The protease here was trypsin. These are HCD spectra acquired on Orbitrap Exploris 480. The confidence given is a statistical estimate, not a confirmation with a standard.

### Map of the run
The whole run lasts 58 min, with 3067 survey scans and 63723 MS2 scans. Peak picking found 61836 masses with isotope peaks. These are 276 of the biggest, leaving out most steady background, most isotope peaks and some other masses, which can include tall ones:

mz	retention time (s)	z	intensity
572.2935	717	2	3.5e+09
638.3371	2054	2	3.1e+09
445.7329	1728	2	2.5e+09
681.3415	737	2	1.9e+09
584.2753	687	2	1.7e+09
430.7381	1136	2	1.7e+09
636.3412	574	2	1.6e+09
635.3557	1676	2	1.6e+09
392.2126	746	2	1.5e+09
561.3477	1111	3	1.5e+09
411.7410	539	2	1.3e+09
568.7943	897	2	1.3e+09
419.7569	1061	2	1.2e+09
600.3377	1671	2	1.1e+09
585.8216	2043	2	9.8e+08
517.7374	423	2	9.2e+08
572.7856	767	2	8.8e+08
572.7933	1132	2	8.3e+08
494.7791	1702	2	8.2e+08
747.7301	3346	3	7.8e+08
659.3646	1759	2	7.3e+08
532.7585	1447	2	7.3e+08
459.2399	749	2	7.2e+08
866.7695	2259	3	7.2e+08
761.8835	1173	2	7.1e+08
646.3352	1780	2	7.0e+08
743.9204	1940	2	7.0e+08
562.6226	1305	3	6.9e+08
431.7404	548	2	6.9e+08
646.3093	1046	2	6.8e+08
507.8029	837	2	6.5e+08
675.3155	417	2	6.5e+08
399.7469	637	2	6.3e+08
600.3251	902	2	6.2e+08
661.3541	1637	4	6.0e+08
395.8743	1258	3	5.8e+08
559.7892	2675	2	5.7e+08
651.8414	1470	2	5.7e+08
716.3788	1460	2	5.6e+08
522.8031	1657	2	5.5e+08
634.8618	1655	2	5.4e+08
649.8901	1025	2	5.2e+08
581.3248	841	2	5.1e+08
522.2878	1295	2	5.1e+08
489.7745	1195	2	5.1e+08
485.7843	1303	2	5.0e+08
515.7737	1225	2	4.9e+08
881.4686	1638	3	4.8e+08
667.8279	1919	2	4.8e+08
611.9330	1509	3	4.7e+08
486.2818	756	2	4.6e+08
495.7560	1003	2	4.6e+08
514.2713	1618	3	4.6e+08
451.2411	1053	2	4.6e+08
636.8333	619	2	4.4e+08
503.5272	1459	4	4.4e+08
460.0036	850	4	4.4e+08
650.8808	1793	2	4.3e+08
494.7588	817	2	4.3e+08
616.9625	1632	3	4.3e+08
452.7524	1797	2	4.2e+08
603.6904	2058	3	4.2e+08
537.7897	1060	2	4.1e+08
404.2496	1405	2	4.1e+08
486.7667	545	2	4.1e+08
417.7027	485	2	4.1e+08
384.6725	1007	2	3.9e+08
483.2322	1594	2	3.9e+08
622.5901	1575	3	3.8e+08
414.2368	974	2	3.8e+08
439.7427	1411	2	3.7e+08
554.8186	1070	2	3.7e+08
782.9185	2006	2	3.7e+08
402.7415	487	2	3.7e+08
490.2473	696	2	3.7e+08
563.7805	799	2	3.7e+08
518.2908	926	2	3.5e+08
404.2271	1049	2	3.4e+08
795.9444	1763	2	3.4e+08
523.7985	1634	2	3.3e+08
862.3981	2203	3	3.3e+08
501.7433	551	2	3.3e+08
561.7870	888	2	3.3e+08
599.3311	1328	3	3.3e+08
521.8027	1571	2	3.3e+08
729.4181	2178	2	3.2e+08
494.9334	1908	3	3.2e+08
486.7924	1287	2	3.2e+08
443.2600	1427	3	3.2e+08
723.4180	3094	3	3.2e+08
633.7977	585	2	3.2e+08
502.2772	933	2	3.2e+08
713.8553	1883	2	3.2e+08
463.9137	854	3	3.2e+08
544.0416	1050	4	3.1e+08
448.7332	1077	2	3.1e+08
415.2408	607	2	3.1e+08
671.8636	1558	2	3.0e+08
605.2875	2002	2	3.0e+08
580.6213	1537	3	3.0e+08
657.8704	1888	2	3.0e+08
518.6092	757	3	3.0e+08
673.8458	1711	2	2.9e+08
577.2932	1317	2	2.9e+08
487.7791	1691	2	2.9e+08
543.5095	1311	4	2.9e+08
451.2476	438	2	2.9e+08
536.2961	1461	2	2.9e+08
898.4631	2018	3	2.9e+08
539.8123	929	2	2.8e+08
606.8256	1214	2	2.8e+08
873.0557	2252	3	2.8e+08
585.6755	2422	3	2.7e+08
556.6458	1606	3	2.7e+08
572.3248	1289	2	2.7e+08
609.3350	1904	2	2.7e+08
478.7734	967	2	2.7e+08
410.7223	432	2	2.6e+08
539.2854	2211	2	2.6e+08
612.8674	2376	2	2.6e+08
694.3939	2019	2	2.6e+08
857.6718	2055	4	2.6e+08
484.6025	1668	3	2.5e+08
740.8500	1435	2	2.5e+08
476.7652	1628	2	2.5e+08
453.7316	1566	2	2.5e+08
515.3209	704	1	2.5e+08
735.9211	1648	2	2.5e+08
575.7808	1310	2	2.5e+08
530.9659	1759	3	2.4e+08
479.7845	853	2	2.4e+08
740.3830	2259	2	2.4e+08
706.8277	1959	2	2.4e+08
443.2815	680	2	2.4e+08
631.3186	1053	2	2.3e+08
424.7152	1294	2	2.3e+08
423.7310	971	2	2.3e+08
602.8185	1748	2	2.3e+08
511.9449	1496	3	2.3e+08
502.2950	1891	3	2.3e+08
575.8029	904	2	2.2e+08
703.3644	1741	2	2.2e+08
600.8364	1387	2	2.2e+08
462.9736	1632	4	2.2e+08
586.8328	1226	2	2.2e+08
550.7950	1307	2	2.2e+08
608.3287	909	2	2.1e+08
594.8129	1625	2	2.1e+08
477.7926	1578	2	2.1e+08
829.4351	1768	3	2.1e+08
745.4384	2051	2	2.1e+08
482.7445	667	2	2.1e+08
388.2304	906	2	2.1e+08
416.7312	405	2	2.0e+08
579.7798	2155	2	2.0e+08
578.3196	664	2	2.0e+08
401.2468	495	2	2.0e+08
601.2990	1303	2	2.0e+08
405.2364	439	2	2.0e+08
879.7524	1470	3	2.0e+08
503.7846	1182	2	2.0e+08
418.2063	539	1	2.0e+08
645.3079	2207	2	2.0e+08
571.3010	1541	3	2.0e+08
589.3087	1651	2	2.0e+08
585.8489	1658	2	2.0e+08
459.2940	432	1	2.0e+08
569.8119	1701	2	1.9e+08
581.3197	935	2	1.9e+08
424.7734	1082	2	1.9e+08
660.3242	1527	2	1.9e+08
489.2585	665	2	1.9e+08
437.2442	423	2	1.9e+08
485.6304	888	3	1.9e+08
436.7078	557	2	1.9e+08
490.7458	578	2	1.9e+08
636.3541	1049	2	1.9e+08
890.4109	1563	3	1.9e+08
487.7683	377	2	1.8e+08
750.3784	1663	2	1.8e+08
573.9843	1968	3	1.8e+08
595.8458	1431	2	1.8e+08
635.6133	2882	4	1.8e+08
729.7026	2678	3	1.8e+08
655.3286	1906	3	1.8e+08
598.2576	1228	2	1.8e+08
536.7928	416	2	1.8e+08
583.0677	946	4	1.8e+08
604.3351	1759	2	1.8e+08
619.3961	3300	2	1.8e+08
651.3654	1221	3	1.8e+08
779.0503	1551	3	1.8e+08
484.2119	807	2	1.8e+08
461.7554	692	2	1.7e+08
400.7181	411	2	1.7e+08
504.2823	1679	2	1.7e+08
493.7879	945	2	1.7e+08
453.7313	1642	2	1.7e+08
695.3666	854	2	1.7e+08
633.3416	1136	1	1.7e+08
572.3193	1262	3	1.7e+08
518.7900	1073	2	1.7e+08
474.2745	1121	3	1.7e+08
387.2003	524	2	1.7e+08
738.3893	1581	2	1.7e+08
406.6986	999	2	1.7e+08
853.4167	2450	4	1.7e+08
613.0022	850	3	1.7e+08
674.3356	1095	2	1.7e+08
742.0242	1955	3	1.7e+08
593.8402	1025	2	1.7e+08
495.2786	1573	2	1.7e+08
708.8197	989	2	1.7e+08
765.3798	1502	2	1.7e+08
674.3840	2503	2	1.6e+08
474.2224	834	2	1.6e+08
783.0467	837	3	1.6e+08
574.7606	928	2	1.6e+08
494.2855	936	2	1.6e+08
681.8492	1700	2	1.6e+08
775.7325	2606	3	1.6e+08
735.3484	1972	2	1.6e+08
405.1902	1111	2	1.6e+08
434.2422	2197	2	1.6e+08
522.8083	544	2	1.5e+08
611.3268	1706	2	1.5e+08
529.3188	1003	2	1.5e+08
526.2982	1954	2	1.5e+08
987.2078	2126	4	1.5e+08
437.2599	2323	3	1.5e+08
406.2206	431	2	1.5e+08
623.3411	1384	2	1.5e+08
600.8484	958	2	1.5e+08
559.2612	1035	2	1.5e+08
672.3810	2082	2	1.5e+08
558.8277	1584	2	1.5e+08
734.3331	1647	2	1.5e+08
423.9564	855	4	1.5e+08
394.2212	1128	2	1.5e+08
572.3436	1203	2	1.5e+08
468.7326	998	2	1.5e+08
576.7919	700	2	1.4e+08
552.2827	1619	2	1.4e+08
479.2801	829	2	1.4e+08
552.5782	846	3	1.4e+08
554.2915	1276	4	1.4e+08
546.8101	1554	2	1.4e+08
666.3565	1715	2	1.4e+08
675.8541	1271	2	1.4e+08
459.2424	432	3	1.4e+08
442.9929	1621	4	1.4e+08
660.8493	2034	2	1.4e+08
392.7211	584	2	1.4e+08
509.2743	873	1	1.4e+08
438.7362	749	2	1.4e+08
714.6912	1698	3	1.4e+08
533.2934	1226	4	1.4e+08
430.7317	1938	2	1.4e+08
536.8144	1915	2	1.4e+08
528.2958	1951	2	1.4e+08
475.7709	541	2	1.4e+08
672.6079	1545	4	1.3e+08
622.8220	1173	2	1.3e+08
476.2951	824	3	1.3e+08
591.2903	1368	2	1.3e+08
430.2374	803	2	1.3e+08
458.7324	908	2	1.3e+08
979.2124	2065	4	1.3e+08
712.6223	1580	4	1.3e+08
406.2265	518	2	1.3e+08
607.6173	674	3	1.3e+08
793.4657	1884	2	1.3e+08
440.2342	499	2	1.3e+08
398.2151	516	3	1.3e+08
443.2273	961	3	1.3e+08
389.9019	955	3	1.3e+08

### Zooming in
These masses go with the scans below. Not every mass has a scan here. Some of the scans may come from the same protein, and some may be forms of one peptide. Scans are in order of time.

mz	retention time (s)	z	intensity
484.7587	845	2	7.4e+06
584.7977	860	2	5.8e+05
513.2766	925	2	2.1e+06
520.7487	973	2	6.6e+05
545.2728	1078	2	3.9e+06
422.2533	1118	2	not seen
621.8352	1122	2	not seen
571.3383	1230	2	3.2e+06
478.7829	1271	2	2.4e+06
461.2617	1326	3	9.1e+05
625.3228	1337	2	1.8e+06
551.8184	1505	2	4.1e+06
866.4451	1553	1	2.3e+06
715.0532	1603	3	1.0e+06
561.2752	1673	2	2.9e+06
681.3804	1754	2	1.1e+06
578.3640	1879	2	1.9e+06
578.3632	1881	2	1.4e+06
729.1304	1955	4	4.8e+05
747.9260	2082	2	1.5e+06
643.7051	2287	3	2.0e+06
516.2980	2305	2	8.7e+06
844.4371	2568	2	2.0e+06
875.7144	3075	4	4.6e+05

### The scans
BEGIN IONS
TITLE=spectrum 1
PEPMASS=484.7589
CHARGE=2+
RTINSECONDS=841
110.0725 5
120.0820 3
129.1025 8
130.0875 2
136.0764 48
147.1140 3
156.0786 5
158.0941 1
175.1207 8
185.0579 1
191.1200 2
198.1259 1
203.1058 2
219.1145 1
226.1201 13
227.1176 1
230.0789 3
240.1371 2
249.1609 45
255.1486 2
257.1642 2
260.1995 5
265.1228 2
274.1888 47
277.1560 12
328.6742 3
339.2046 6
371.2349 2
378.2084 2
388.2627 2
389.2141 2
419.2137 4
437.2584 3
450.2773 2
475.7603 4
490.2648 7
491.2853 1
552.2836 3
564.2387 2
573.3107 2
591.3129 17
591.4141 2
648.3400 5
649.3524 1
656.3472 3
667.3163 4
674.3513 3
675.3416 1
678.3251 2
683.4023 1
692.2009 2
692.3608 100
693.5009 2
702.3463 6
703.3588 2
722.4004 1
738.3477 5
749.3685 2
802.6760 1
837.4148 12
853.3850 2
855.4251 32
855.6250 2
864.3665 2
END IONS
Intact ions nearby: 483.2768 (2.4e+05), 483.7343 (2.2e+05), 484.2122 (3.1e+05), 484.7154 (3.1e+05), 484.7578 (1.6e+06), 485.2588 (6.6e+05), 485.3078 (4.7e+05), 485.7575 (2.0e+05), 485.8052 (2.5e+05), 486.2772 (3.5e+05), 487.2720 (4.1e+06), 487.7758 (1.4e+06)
Peaks accounted for:
immonium Y 136.0764
y1-NH3 158.0941
y1 175.1207
internal TT 203.1058
a2 249.1609
y2-NH3 257.1642
y2 274.1888
b2 277.1560
b3 378.2084
y3 389.2141
y7-H2O(2+) 419.2137
y4 490.2648
y5 591.3129
y6-H2O 674.3513
y6 692.3608
y7-H2O 837.4148
y7 855.4251
Best candidate: IYTTTDVR
Reliability: 0.99

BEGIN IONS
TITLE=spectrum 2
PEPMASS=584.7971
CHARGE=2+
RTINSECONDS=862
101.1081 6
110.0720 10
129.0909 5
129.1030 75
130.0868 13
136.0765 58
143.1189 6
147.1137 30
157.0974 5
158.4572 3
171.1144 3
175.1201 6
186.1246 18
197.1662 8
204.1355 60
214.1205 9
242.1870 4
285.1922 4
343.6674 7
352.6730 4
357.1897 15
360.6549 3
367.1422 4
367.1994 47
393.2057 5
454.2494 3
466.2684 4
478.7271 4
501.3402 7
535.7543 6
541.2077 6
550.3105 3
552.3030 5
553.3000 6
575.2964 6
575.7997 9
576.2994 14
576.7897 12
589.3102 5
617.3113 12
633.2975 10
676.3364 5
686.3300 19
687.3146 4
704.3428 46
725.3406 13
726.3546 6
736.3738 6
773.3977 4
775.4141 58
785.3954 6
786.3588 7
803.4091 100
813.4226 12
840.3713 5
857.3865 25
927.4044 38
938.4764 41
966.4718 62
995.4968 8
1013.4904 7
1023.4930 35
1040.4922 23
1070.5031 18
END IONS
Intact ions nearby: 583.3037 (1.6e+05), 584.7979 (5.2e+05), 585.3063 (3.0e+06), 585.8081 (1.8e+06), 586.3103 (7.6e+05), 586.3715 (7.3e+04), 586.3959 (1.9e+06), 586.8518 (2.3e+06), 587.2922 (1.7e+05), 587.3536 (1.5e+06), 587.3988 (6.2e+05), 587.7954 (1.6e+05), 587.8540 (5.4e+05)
Peaks accounted for:
a1 101.1081
immonium Y 136.0765
y1 175.1201
b2 242.1870
y3-NH3 357.1897
y6 725.3406
y7 840.3713
y8 927.4044
y9 1040.4922
Best candidate: KLSDGYMQAR
Reliability: 0.90
Another precursor seems to contribute: RAEPYSVYGK, 2+, precursor 585.30. Ions: y1 147.1137, y2 204.1355, y3 367.1994, y4 466.2684, y5 553.3000, b5 617.3113, b6 704.3428, b7 803.4091, y7 813.4226, b8 966.4718, b9 1023.4930

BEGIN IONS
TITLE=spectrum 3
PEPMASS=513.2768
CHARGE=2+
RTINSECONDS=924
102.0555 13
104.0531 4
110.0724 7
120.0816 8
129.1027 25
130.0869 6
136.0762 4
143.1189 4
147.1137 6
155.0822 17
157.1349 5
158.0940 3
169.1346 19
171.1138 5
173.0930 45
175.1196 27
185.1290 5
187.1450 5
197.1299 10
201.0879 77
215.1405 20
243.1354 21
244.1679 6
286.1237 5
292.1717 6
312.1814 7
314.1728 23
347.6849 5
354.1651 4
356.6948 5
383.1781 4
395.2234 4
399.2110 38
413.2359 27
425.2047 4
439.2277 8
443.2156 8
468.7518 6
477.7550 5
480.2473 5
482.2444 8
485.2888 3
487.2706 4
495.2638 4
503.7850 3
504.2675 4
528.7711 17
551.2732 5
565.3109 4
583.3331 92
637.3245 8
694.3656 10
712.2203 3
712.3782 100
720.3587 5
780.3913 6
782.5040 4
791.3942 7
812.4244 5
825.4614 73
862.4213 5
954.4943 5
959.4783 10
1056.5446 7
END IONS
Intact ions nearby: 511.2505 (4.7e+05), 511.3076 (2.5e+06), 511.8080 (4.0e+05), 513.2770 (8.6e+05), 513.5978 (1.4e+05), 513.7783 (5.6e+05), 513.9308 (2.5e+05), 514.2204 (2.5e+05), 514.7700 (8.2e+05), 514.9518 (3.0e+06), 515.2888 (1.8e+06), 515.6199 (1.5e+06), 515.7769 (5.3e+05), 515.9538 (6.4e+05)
Peaks accounted for:
immonium E 102.0555
immonium H 110.0724
internal AL-CO 157.1349
y1-NH3 158.0940
a2 173.0930
y1 175.1196
internal AL 185.1290
b2 201.0879
internal EL-CO 215.1405
internal EL 243.1354
y5(2+) 292.1717
y2 312.1814
b3 314.1728
y6-H2O(2+) 347.6849
y6(2+) 356.6948
y3 399.2110
y7(2+) 413.2359
b4-H2O 425.2047
b4 443.2156
y8-H2O(2+) 468.7518
y8(2+) 477.7550
y4-NH3 495.2638
parent-H2O(2+) 504.2675
y5 583.3331
y6-H2O 694.3656
y6 712.3782
y7 825.4614
y8 954.4943
Best candidate: AELEALSHR
Reliability: 0.99

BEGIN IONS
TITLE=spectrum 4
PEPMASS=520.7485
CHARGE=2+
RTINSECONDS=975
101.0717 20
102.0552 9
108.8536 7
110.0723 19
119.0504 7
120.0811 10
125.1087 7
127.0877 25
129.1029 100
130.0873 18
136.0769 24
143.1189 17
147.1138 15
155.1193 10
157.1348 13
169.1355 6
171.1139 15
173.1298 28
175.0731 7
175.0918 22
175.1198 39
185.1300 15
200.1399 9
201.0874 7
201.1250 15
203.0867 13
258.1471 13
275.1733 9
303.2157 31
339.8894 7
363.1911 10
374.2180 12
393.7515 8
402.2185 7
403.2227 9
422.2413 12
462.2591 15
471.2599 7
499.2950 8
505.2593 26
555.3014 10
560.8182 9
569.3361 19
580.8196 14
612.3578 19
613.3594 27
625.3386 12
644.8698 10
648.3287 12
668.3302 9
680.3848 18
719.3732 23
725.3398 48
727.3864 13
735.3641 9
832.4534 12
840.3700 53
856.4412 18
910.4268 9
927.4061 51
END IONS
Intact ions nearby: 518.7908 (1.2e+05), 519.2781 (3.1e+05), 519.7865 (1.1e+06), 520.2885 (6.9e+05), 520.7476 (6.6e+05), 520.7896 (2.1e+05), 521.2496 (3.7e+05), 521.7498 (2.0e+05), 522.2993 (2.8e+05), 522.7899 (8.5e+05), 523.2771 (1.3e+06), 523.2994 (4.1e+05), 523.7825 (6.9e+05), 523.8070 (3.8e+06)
Against scan 2, the neutral mass is about 128.10 Da lighter. The peaks in common include that scan's y1, y6, y7 and y8.
Peaks accounted for:
immonium Q 101.0717
immonium Y 136.0769
a2 173.1298
y1 175.1198
b2 201.1250
y3 374.2180
y4 505.2593
y5 668.3302
y6 725.3398
y7 840.3700
y8 927.4061
Best candidate: LSDGYMQAR
Reliability: 0.99

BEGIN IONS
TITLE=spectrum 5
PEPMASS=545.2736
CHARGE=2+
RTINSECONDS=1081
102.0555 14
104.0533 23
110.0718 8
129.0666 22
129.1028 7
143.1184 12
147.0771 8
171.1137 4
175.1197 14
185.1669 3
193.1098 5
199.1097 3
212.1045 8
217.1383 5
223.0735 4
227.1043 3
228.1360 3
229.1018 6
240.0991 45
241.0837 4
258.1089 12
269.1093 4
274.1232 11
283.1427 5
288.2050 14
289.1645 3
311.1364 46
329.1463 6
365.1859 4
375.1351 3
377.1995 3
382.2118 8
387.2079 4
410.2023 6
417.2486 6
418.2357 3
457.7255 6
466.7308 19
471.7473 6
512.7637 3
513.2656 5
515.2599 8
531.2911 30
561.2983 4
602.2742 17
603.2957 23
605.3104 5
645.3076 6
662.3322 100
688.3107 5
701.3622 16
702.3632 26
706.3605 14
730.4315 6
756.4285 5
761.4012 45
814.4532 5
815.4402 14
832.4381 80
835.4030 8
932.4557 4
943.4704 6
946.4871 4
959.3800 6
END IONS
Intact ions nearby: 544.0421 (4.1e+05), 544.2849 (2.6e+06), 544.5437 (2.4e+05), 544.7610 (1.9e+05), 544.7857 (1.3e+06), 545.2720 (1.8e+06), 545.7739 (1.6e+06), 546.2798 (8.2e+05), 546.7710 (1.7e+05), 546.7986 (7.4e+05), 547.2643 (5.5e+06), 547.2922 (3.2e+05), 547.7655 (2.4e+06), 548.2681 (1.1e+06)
Peaks accounted for:
a1 102.0555
immonium M 104.0533
internal AV-CO 143.1184
internal AV 171.1137
y1 175.1197
b2-H2O 240.0991
b2-NH3 241.0837
b2 258.1089
y2 288.2050
b3-H2O 311.1364
b3 329.1463
internal MNE 375.1351
b4-H2O 410.2023
y3 417.2486
y8-H2O(2+) 471.7473
y4 531.2911
y5-NH3 645.3076
y5 662.3322
y6 761.4012
y7 832.4381
y8-NH3 943.4704
Best candidate: EQAVMNEIR
Reliability: 0.99
Another precursor seems to contribute: AAMLVSPENR, 2+, precursor 544.29. Ions: b3 274.1232, y2 289.1645, b4 387.2079, y4 515.2599, y6 701.3622

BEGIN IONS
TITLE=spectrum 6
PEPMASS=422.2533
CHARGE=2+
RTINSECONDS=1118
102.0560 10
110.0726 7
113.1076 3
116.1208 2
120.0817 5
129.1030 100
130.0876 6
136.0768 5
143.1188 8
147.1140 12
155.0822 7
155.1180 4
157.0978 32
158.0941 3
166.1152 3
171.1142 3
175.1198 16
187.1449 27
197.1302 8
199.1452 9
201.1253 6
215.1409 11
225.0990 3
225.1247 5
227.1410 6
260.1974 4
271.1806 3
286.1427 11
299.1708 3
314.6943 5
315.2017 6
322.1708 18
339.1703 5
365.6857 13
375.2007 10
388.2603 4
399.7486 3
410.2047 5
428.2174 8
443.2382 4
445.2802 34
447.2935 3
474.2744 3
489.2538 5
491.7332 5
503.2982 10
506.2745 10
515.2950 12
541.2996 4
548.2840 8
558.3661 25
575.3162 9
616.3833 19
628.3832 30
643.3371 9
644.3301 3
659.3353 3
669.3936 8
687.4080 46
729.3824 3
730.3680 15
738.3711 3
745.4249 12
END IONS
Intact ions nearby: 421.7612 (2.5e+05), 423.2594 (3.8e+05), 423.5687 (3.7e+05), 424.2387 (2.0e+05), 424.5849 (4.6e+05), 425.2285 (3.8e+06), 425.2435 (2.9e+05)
Peaks accounted for:
immonium E 102.0560
a2 129.1030
y1-NH3 130.0876
internal LG-CO 143.1188
y1 147.1140
b2 157.0978
internal LG 171.1142
y2 260.1974
b3 286.1427
y4 388.2603
y5 445.2802
y6 558.3661
y7-H2O 669.3936
y7 687.4080
Best candidate: GVELGGAIK
Reliability: 0.98

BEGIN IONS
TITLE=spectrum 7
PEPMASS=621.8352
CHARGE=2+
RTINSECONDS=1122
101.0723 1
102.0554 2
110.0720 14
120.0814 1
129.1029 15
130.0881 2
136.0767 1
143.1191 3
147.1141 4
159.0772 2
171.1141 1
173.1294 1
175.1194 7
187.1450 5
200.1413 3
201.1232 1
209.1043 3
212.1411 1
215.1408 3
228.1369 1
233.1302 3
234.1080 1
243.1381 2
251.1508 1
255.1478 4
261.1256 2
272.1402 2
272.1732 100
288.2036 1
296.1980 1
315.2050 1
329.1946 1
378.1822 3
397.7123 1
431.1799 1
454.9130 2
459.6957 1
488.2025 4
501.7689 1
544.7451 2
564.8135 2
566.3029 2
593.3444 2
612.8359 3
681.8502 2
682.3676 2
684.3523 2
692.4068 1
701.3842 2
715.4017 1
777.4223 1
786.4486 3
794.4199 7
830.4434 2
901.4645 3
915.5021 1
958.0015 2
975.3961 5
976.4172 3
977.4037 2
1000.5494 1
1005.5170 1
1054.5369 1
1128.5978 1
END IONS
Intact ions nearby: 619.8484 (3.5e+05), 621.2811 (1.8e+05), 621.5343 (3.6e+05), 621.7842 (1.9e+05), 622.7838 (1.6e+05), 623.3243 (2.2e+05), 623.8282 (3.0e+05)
Peaks accounted for:
a1 102.0554
y1-H2O 129.1029
y1-NH3 130.0881
y1 147.1141
y2-H2O 200.1413
y2-NH3 201.1232
a2 215.1408
b2 243.1381
y3 315.2050
parent-H2O(2+) 612.8359
y7-NH3 684.3523
y7 701.3842
y8 830.4434
y9 901.4645
y10 1000.5494
Best candidate: ELVAEGVETPAK
Reliability: 0.60

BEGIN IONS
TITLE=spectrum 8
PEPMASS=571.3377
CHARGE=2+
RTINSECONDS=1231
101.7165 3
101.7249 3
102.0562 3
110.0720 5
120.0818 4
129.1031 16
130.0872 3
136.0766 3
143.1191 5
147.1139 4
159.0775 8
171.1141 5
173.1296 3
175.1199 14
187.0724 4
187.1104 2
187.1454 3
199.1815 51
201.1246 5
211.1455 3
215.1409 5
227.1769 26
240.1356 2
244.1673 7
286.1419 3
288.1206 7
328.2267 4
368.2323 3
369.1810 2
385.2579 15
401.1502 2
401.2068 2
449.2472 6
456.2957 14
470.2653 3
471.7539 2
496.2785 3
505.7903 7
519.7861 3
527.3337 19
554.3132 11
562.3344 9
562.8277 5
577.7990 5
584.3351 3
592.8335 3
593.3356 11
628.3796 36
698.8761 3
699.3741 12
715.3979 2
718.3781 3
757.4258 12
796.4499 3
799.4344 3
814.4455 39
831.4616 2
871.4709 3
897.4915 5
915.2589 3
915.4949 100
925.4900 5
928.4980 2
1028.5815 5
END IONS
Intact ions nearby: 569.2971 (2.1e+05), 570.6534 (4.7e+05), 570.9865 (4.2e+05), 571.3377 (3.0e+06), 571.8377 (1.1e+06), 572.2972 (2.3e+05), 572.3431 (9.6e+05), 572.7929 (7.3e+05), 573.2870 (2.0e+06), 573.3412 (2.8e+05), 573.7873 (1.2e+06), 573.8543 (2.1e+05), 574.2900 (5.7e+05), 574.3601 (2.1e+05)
Peaks accounted for:
immonium E 102.0562
internal TG 159.0775
y1 175.1199
internal GE 187.0724
internal LT-CO 187.1454
a2 199.1815
internal PI 211.1455
internal LT 215.1409
b2 227.1769
internal AAP 240.1356
internal TGE 288.1206
b3 328.2267
y3-NH3 368.2323
y3 385.2579
internal LTGE 401.2068
y9-H2O(2+) 449.2472
y4 456.2957
b5-H2O 496.2785
y10-H2O(2+) 505.7903
y5 527.3337
parent-H2O(2+) 562.3344
parent-NH3(2+) 562.8277
y6 628.3796
y7 757.4258
y8 814.4455
y9-H2O 897.4915
y9 915.4949
y10 1028.5815
Best candidate: LLTGETAAPIR
Reliability: 0.99

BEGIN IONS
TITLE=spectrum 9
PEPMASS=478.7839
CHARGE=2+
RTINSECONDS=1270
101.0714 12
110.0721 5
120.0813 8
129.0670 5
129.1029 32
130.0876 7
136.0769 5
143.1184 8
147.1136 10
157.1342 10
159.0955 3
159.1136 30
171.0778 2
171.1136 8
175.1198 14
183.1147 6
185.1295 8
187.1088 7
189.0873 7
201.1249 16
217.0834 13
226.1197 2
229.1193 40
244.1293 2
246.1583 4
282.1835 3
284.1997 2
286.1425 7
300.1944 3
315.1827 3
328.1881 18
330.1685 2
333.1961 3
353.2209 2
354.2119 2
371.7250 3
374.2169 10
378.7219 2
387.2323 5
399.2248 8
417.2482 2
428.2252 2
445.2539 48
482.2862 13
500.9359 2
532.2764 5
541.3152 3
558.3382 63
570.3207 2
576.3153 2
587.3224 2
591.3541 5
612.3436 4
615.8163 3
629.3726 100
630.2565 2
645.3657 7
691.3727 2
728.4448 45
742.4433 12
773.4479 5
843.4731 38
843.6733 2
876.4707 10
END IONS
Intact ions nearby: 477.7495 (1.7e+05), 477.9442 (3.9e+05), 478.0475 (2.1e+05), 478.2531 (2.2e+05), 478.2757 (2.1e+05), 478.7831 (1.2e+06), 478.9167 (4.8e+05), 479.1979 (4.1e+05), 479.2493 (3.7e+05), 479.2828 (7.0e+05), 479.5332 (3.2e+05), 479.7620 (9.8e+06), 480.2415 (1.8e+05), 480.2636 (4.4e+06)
Peaks accounted for:
immonium Q 101.0714
internal VA-CO 143.1184
internal AL-CO 157.1342
internal VA 171.1136
y1 175.1198
internal AL 185.1295
a2 201.1249
b2 229.1193
y2 246.1583
internal VAL 284.1997
internal DVA 286.1425
a3 300.1944
b3 328.1881
y3 374.2169
b4 399.2248
y4-NH3 428.2252
y4 445.2539
y5-NH3 541.3152
y5 558.3382
y6-NH3 612.3436
y6 629.3726
y7 728.4448
y8 843.4731
Best candidate: LDVALAQAR
Reliability: 0.99

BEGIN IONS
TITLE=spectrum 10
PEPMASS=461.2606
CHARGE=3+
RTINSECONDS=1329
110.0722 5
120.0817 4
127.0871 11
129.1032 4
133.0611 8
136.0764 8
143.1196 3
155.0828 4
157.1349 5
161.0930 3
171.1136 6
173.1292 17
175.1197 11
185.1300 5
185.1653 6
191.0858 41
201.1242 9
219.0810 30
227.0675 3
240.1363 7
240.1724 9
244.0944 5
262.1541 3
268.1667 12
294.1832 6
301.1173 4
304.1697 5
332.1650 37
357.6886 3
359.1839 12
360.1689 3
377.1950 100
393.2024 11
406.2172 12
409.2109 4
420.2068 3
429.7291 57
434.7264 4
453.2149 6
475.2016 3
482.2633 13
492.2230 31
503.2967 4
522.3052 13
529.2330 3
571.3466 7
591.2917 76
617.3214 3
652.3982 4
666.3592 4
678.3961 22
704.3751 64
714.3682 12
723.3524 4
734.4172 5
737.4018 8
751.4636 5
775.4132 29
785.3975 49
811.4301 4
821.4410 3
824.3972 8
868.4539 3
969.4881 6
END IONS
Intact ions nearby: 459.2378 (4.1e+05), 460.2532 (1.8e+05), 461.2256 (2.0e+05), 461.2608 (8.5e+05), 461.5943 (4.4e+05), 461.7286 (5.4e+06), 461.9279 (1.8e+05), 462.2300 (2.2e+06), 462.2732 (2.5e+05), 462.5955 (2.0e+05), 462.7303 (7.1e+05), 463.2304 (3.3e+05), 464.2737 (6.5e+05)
Peaks accounted for:
immonium H 110.0722
immonium Y 136.0764
a2 173.1292
y1 175.1197
b2 201.1242
y6(2+) 357.6886
y7(2+) 406.2172
y8(2+) 434.7264
b6 571.3466
y5 617.3214
y6 714.3682
y7 811.4301
y8 868.4539
y9 969.4881
Best candidate: SIVLTGPPYAAHR
Reliability: 0.90

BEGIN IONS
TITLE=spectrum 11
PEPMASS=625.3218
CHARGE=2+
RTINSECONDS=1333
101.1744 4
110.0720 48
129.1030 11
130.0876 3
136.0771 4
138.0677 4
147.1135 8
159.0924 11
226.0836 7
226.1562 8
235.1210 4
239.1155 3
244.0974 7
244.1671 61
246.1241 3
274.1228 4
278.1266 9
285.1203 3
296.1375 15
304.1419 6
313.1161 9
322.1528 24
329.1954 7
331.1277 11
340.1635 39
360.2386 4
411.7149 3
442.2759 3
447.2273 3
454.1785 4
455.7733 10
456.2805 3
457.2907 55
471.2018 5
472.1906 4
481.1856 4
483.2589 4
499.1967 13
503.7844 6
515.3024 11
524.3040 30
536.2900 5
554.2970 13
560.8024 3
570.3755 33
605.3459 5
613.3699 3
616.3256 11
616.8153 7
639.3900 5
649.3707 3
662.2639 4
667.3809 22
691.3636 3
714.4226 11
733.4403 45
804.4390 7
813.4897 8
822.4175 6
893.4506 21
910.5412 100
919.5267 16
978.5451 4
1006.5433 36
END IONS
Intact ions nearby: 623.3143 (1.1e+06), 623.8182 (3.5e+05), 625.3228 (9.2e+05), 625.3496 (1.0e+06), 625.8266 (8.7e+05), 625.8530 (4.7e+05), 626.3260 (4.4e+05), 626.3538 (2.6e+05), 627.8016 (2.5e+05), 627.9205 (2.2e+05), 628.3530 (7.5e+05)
Peaks accounted for:
y1-H2O 129.1030
y1-NH3 130.0876
immonium Y 136.0771
y1 147.1135
immonium W 159.0924
b2-H2O 226.0836
b2 244.0974
b3-H2O 313.1161
b3 331.1277
y3 360.2386
y4 457.2907
b4-H2O 499.1967
y8(2+) 503.7844
y9(2+) 560.8024
y5 570.3755
parent-H2O(2+) 616.3256
parent-NH3(2+) 616.8153
b5-H2O 662.2639
y6 733.4403
y7 919.5267
y8 1006.5433
Best candidate: ENSWYLPGRK
Reliability: 0.99

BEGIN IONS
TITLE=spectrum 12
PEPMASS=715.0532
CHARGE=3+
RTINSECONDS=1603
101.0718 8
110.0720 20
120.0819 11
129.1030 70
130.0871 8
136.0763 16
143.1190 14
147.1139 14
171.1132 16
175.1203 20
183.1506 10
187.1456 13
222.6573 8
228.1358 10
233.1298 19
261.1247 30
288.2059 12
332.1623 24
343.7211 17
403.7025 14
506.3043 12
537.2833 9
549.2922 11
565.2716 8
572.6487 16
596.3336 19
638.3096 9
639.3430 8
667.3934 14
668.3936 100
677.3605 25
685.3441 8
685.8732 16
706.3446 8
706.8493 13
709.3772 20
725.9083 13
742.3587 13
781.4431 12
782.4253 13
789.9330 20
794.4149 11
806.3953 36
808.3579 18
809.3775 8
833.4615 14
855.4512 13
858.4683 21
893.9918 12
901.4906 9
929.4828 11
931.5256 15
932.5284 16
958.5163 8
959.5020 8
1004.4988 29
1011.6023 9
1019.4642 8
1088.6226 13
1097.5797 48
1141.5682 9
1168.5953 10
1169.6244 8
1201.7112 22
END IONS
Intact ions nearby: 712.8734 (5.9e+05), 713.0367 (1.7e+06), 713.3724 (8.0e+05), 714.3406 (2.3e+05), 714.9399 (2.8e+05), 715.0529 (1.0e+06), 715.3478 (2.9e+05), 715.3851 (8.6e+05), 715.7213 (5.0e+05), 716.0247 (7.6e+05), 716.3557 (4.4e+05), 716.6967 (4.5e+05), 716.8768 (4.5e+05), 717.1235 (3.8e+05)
Peaks accounted for:
immonium Q 101.0718
immonium H 110.0720
y1 175.1203
y3(2+) 222.6573
b2 228.1358
y5(2+) 343.7211
y8(2+) 506.3043
a5 537.2833
b5 565.2716
y16(3+) 639.3430
y11(2+) 668.3936
y17(3+) 677.3605
parent-NH3(3+) 709.3772
y12(2+) 725.9083
y13(2+) 789.9330
b7 808.3579
y14(2+) 858.4683
y15(2+) 893.9918
y16(2+) 958.5163
y8 1011.6023
b9 1019.4642
Best candidate: INEAHQDPNLPIDLEIRR
Reliability: 0.99

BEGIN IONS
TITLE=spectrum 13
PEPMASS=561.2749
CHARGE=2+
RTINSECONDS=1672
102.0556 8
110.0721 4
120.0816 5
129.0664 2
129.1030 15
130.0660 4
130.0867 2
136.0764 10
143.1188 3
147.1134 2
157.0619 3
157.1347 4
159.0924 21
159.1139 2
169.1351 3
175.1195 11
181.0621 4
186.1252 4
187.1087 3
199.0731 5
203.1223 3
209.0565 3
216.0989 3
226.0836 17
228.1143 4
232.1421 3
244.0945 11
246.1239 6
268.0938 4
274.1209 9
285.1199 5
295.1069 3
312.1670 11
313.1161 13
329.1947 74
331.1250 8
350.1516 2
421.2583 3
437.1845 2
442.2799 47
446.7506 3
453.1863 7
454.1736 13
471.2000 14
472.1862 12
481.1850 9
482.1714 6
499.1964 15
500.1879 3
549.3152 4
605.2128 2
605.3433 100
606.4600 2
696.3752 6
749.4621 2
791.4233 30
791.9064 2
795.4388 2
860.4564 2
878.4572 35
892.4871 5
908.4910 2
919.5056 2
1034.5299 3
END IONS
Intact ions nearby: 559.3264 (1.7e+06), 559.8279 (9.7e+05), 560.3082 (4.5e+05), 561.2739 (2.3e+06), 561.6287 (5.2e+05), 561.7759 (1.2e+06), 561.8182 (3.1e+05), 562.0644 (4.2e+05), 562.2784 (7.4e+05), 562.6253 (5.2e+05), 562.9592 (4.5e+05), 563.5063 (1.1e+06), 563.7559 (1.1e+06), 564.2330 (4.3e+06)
Against scan 11, the neutral mass is about 128.09 Da lighter. Recurring here: that scan's b2 and b3. Moved by the same mass: that scan's y3 to 232.1421 (y2 here), y4 to 329.1947 (y3 here), y5 to 442.2799 (y4 here), y6 to 605.3433 (y5 here), y7 to 791.4233 (y6 here).
Peaks accounted for:
a1 102.0556
immonium Y 136.0764
immonium W 159.0924
y1 175.1195
a2 216.0989
b2-H2O 226.0836
y2 232.1421
b2 244.0945
internal SW-CO 246.1239
internal SW 274.1209
y3-NH3 312.1670
b3-H2O 313.1161
y3 329.1947
b3 331.1250
internal WY 350.1516
internal SWY 437.1845
y4 442.2799
b4-H2O 499.1964
y5 605.3433
y6 791.4233
y7 878.4572
Best candidate: ENSWYLPGR
Reliability: 0.99
Another precursor seems to contribute: VSEGKFDEQLQVFR, 3+, precursor 561.29. Ions: b2 187.1087, y3 421.2583, y4 549.3152, y7 919.5056, y8 1034.5299

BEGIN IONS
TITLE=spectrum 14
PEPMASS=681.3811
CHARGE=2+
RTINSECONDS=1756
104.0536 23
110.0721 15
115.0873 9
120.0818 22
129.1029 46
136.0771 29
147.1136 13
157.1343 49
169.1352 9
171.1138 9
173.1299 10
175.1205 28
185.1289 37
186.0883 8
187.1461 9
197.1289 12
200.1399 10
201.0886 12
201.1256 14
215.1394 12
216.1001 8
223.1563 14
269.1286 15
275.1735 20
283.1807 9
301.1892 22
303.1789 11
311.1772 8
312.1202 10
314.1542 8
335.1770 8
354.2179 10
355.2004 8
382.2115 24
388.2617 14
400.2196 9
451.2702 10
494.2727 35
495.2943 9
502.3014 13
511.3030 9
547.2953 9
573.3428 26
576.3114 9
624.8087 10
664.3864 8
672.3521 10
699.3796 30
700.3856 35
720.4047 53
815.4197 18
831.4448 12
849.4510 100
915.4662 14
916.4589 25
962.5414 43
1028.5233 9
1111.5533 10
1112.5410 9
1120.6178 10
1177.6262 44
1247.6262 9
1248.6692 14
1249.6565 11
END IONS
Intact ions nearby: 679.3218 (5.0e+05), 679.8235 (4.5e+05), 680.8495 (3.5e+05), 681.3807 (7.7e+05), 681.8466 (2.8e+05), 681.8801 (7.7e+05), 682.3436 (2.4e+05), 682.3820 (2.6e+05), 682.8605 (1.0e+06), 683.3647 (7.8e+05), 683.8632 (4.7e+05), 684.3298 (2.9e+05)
Peaks accounted for:
immonium F 120.0818
y1-H2O 129.1029
y1 147.1136
a2 157.1343
internal IG 171.1138
b2 185.1289
internal AN 186.0883
internal TI-CO 187.1461
internal TI-H2O 197.1289
y2-H2O 200.1399
y2-NH3 201.1256
internal TI 215.1394
internal GGT 216.1001
y3 275.1735
b5-H2O 382.2115
y4 388.2617
b5 400.2196
b6-H2O 495.2943
y5 502.3014
y6 573.3428
y7 720.4047
y8-H2O 831.4448
y8 849.4510
y9 962.5414
y11 1120.6178
y12 1177.6262
y13 1248.6692
Best candidate: LAGGTIEFANIGAK
Reliability: 0.99

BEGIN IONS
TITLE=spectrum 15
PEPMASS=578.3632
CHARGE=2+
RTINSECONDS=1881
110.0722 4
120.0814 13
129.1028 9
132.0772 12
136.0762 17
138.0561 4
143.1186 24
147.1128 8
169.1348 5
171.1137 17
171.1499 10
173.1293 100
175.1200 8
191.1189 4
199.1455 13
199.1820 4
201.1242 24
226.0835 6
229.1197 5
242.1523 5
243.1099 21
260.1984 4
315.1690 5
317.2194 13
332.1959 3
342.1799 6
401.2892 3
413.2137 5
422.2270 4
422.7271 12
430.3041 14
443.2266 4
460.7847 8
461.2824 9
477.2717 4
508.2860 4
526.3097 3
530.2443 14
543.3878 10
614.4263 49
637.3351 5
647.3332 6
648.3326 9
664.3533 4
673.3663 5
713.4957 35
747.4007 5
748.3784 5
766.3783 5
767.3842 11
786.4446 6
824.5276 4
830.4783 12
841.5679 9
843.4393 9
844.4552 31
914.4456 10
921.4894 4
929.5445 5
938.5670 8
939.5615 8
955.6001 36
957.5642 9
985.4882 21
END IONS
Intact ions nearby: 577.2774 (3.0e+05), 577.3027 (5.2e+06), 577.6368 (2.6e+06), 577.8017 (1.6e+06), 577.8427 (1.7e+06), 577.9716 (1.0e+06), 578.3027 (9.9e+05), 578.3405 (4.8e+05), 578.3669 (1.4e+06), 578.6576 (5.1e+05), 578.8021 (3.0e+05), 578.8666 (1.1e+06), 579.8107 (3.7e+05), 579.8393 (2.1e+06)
Peaks accounted for:
y1-H2O 129.1028
y1 147.1128
a2 173.1293
b2 201.1242
internal NQ 243.1099
y2 260.1984
b3 315.1690
y3 317.2194
internal NQV 342.1799
internal NQVA 413.2137
y4 430.3041
b4 443.2266
y5 543.3878
y6 614.4263
y7 713.4957
y8-NH3 824.5276
y9-NH3 938.5670
y9 955.6001
Best candidate: SINQVALLGIK
Reliability: 0.99
Another precursor seems to contribute: AVAFEEFVSR, 2+, precursor 577.80. Ions: b2 171.1137, y1 175.1200, b3 242.1523, y4 508.2860, y5 637.3351, y6 766.3783

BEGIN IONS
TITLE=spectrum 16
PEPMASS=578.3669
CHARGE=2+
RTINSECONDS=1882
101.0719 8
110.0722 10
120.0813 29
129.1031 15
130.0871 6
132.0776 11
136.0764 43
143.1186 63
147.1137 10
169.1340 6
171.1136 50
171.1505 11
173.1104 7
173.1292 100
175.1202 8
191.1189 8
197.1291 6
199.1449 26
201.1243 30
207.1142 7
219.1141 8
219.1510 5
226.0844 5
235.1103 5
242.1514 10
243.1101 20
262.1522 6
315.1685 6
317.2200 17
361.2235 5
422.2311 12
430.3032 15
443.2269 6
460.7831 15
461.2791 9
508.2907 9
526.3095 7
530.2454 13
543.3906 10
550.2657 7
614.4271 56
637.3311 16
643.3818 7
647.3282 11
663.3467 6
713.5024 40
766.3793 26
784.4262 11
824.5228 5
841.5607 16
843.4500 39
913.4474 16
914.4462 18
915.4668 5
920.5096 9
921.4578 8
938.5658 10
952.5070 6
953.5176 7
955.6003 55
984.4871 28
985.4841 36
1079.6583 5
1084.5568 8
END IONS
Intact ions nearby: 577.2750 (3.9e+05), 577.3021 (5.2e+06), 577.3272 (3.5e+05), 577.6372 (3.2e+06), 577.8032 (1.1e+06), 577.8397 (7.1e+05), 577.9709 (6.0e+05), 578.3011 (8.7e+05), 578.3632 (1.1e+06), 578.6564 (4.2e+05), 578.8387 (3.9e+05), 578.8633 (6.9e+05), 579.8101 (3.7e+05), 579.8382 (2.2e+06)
Same precursor as scan 15 and at about the same time. The peaks in common include that scan's b4, y1, y3, y4, y5, y6, y7 and y9.
Peaks accounted for:
immonium Q 101.0719
y1-H2O 129.1031
y1-NH3 130.0871
y1 147.1137
a2 173.1292
b2 201.1243
b3 315.1685
y3 317.2200
y4 430.3032
b4 443.2269
y5 543.3906
y6 614.4271
y7 713.5024
y8-NH3 824.5228
y8 841.5607
y9-NH3 938.5658
y9 955.6003
Best candidate: SINQVALLGIK
Reliability: 0.90
Another precursor seems to contribute: AVAFEEFVSR, 2+, precursor 577.80. Ions: b2 171.1136, y1 175.1202, b3 242.1514, y2 262.1522, y3 361.2235, y4 508.2907, y5 637.3311, y6 766.3793, y7 913.4474, y8 984.4871

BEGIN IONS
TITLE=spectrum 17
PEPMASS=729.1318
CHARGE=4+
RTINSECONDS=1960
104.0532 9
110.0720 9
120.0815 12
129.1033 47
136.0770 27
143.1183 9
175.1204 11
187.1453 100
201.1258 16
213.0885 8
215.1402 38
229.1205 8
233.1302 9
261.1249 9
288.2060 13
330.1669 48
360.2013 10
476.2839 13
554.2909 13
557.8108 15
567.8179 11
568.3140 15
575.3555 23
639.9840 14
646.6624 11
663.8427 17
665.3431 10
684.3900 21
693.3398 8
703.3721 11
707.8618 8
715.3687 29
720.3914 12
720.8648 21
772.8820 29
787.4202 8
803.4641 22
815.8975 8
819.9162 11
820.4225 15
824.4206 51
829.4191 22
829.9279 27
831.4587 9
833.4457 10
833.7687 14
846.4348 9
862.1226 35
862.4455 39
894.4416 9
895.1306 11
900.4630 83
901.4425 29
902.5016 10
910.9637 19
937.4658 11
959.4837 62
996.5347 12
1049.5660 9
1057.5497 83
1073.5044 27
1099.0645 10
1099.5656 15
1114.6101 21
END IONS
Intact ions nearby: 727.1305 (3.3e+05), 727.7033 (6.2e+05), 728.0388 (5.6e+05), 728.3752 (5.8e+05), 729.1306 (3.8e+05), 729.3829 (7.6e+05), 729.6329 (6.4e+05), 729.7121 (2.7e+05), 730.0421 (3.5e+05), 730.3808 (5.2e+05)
Peaks accounted for:
immonium F 120.0815
immonium Y 136.0770
y1 175.1204
a2 187.1453
internal LD-CO 201.1258
b2 215.1402
internal LD 229.1205
internal PY-CO 233.1302
internal PY 261.1249
b3 330.1669
y3 360.2013
y16(3+) 639.9840
y12(2+) 715.3687
y13(2+) 772.8820
y14-H2O(2+) 820.4225
y22(3+) 824.4206
y14(2+) 829.4191
y14(2+)+i 829.9279
y7 831.4587
y23(3+) 862.1226
y24(3+) 900.4630
y15(2+) 910.9637
y16(2+) 959.4837
b10 996.5347
y18(2+) 1057.5497
b20(2+) 1099.0645
b20(2+)+i 1099.5656
Best candidate: TLDIGGDKPVPYLDTPREDNPFLGQR
Reliability: 0.90
Another precursor seems to contribute: ARPEFSVDGNPDVDIVISTR, 3+, precursor 729.71. Ions: y4 476.2839, y5 575.3555, b7 787.4202, y7 803.4641, b10 1073.5044

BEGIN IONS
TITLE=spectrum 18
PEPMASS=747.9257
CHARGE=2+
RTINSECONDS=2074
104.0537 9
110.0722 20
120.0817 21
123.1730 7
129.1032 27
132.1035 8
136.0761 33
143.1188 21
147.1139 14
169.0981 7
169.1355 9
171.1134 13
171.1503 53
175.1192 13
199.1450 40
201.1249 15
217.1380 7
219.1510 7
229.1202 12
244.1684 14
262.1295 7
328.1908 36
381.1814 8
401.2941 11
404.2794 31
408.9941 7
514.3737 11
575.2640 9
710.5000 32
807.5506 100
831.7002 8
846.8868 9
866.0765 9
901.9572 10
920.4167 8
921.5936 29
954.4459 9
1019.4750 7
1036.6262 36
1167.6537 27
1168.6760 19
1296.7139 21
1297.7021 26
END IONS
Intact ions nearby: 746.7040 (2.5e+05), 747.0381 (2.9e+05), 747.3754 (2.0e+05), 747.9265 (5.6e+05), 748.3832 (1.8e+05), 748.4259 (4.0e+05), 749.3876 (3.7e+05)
Peaks accounted for:
immonium M 104.0537
a2 171.1503
y1 175.1192
b2 199.1450
internal VE-CO 201.1249
internal VE 229.1202
b3 328.1908
y3 401.2941
y7(2+) 404.2794
y4 514.3737
y6 710.5000
y7 807.5506
y8 921.5936
y9 1036.6262
y10 1167.6537
y11 1296.7139
Best candidate: VVEMDNPPVILLR
Reliability: 0.99

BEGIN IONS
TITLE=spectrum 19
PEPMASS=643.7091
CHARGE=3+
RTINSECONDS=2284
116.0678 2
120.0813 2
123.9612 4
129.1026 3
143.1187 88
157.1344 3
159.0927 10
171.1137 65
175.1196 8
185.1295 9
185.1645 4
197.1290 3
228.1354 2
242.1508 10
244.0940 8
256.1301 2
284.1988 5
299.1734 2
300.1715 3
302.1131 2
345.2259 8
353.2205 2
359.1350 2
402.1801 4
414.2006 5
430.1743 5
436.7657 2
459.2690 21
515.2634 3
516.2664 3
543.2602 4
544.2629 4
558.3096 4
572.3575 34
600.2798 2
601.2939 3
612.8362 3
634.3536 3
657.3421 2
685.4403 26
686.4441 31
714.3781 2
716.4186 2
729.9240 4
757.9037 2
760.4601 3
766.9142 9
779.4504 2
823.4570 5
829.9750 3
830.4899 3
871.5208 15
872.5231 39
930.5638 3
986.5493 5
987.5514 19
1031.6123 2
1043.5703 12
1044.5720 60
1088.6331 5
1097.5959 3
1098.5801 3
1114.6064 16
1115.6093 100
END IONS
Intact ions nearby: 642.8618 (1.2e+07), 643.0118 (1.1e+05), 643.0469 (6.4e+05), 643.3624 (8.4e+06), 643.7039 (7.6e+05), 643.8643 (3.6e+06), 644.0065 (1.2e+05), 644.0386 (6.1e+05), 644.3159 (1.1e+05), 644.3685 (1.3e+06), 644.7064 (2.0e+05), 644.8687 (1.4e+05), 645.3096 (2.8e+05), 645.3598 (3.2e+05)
Peaks accounted for:
y1-H2O 129.1026
a2 157.1344
immonium W 159.0927
b2 185.1295
b3 284.1988
y16-H2O(2+) 757.9037
y16(2+) 766.9142
y17(2+) 823.4570
y9 930.5638
y10 1031.6123
y11 1088.6331
Best candidate: IAVIGGGSWGTTLADLAAKK
Reliability: 0.90
Another precursor seems to contribute: AVAGDWLLNGIR, 2+, precursor 642.86. Ions: b2 171.1137, y1 175.1196, b3 242.1508, b4 299.1734, y3 345.2259, b5 414.2006, y4 459.2690, y5 572.3575, b6 600.2798, y6 685.4403, y7 871.5208, y8 986.5493, y9 1043.5703, y10 1114.6064

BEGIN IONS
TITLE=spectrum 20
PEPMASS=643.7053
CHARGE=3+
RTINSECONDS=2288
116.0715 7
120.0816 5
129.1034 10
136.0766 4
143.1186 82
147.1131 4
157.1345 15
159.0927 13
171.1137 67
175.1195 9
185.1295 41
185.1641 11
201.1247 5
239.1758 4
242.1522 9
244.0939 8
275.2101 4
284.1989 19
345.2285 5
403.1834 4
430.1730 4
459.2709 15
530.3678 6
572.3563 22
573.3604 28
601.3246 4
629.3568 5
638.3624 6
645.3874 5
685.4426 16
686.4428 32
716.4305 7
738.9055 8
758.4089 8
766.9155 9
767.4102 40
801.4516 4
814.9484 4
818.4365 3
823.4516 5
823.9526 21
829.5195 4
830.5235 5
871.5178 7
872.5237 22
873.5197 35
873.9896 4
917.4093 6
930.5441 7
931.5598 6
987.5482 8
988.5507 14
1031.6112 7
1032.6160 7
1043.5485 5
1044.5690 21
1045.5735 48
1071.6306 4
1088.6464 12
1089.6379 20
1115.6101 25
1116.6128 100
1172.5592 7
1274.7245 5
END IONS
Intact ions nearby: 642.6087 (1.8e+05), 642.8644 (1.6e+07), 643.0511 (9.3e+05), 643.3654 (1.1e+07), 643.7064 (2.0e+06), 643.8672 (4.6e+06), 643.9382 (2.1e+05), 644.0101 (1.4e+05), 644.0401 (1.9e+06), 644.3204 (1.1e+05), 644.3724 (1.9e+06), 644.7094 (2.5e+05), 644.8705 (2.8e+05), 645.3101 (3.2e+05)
Same precursor as scan 19 and at about the same time. Recurring here: that scan's b2, b3, y10, y11, y16(2+) and y17(2+).
Peaks accounted for:
y1-H2O 129.1034
y1 147.1131
a2 157.1345
immonium W 159.0927
b2 185.1295
y2 275.2101
b3 284.1989
y5 530.3678
y12-NH3(2+) 629.3568
y6 645.3874
y7 716.4305
y16-NH3(2+) 758.4089
y16(2+) 766.9155
y17-NH3(2+) 814.9484
y17(2+) 823.4516
y8 829.5195
y10 1031.6112
y10+i 1032.6160
y11 1088.6464
y12 1274.7245
Best candidate: IAVIGGGSWGTTLADLAAKK
Reliability: 0.99
Another precursor seems to contribute: AVAGDWLLNGIR, 2+, precursor 642.86. Ions: b2 171.1137, y1 175.1195, b3 242.1522, y3 345.2285, y4 459.2709, y5 572.3563, y6 685.4426, y7 871.5178

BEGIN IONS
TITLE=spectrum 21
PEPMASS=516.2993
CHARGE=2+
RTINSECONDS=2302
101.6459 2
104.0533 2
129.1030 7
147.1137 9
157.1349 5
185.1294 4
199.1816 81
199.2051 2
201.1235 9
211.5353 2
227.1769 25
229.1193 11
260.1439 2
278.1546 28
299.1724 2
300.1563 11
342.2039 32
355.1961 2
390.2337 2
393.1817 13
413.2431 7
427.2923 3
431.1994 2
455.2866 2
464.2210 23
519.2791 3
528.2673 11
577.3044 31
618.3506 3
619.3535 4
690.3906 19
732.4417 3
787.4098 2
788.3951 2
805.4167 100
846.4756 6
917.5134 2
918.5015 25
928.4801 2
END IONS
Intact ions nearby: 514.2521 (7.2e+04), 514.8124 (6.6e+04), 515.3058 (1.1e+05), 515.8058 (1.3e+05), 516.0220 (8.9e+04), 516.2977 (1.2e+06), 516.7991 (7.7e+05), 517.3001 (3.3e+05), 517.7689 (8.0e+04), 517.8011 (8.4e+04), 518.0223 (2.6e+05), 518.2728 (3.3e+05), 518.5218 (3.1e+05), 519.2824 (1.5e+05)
Peaks accounted for:
immonium M 104.0533
y1-H2O 129.1030
y1 147.1137
internal LA-CO 157.1349
internal LA 185.1294
a2 199.1816
internal LD-CO 201.1235
b2 227.1769
internal LD 229.1193
y2-H2O 260.1439
y2 278.1546
internal LAD 300.1563
b3 342.2039
y3 393.1817
internal DILA 413.2431
a4 427.2923
internal LADM 431.1994
b4 455.2866
y4 464.2210
y5 577.3044
y6 690.3906
y7-H2O 787.4098
y7-NH3 788.3951
y7 805.4167
y8 918.5015
Best candidate: LLDILADMK
Reliability: 0.99

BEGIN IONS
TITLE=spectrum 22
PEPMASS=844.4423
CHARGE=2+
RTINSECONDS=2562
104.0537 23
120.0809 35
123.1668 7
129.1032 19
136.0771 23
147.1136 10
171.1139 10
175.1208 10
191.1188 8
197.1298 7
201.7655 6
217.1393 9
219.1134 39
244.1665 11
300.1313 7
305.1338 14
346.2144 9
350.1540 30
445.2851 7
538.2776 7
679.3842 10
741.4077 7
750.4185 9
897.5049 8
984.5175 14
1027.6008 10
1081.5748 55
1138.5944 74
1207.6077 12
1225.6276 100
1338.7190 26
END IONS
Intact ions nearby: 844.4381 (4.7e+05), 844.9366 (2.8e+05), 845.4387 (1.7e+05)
Peaks accounted for:
immonium M 104.0537
immonium F 120.0809
immonium Y 136.0771
y1 175.1208
a2 191.1188
b2 219.1134
b3 350.1540
y5 679.3842
y6 750.4185
y8 984.5175
y9 1081.5748
y10 1138.5944
y11-H2O 1207.6077
y11 1225.6276
y12 1338.7190
Best candidate: FAMLSGPSFAYEVIR
Reliability: 0.90

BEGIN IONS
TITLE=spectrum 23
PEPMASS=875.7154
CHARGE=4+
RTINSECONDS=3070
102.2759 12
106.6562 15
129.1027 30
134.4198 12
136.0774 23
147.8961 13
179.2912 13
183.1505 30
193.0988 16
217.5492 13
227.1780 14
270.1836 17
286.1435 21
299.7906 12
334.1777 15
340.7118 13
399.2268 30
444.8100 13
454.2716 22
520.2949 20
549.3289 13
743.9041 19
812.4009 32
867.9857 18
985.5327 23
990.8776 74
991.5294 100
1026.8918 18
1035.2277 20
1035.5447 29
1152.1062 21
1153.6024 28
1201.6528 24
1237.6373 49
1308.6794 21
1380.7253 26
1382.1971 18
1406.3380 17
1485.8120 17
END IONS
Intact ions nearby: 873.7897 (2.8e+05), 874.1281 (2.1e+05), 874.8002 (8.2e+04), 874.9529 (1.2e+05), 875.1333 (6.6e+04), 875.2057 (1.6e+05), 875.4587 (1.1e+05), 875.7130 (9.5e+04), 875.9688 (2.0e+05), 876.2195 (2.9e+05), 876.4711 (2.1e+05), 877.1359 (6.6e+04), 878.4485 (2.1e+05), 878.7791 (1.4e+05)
Peaks accounted for:
immonium Y 136.0774
internal IL 227.1780
b3 270.1836
internal GVE 286.1435
internal VYA 334.1777
b4 399.2268
y4 520.2949
y6 812.4009
y26(3+) 990.8776
y9-H2O 1035.5447
y20(2+) 1152.1062
y21(2+) 1201.6528
y11 1237.6373
y12 1308.6794
y24(2+) 1380.7253
y26(2+) 1485.8120
Best candidate: LGVEMPITEQVYAILYKDKAPSAAVYELMTR
Reliability: 0.90

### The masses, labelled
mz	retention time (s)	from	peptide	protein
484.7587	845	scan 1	IYTTTDVR	gpsA
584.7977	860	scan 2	KLSDGYMQAR	ptsP
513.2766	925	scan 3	AELEALSHR	ptsP
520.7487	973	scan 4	LSDGYMQAR	ptsP
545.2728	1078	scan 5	EQAVMNEIR	gpsA
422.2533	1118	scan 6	GVELGGAIK	gpsA
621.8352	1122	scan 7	ELVAEGVETPAK (uncertain)	ptsP, if the peptide is right
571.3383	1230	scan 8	LLTGETAAPIR	ptsP
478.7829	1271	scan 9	LDVALAQAR	ptsP
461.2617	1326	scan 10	SIVLTGPPYAAHR	Serine/threonine protein phosphatase (A0A4P6HQS0)
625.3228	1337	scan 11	ENSWYLPGRK	gpsA
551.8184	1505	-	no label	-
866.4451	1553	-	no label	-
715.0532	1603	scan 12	INEAHQDPNLPIDLEIRR	Serine/threonine protein phosphatase (A0A4P6HQS0)
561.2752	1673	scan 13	ENSWYLPGR	gpsA
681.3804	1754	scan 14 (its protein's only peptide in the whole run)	LAGGTIEFANIGAK	Uncharacterized protein (A0A4P6HK06) (rests on one peptide)
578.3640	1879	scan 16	SINQVALLGIK	ptsP
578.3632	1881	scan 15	SINQVALLGIK	ptsP
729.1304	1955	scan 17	TLDIGGDKPVPYLDTPREDNPFLGQR	ptsP
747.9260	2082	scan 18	VVEMDNPPVILLR	Serine/threonine protein phosphatase (A0A4P6HQS0)
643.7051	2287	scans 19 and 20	IAVIGGGSWGTTLADLAAKK	gpsA
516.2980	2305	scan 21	LLDILADMK	gpsA
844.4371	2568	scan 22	FAMLSGPSFAYEVIR	gpsA
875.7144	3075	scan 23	LGVEMPITEQVYAILYKDKAPSAAVYELMTR	gpsA

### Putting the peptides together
- Scans 1, 5, 6, 11, 13, 19, 20, 21, 22 and 23: 9 peptides of Glycerol-3-phosphate dehydrogenase [NAD(P)+] (gpsA, A0A4P6HQN9, Solidesulfovibrio carbinolicus). These scans cover residues 3-22, 32-40, 44-53, 130-144, 174-190, 268-276 and 295-325 of its 330 residues.
- Scans 2, 3, 4, 8, 9, 15, 16 and 17: 7 peptides of Phosphoenolpyruvate--protein phosphotransferase (ptsP, A0A4V0YR48, Solidesulfovibrio carbinolicus). These scans cover residues 205-215, 309-326, 383-392, 406-416 and 598-623 of its 832 residues. Scan 7 may belong here too.
- Scans 10, 12 and 18: 3 peptides of Serine/threonine protein phosphatase (C3Y92_18635, A0A4P6HQS0, Solidesulfovibrio carbinolicus). These scans cover residues 109-121, 235-247 and 352-369 of its 392 residues.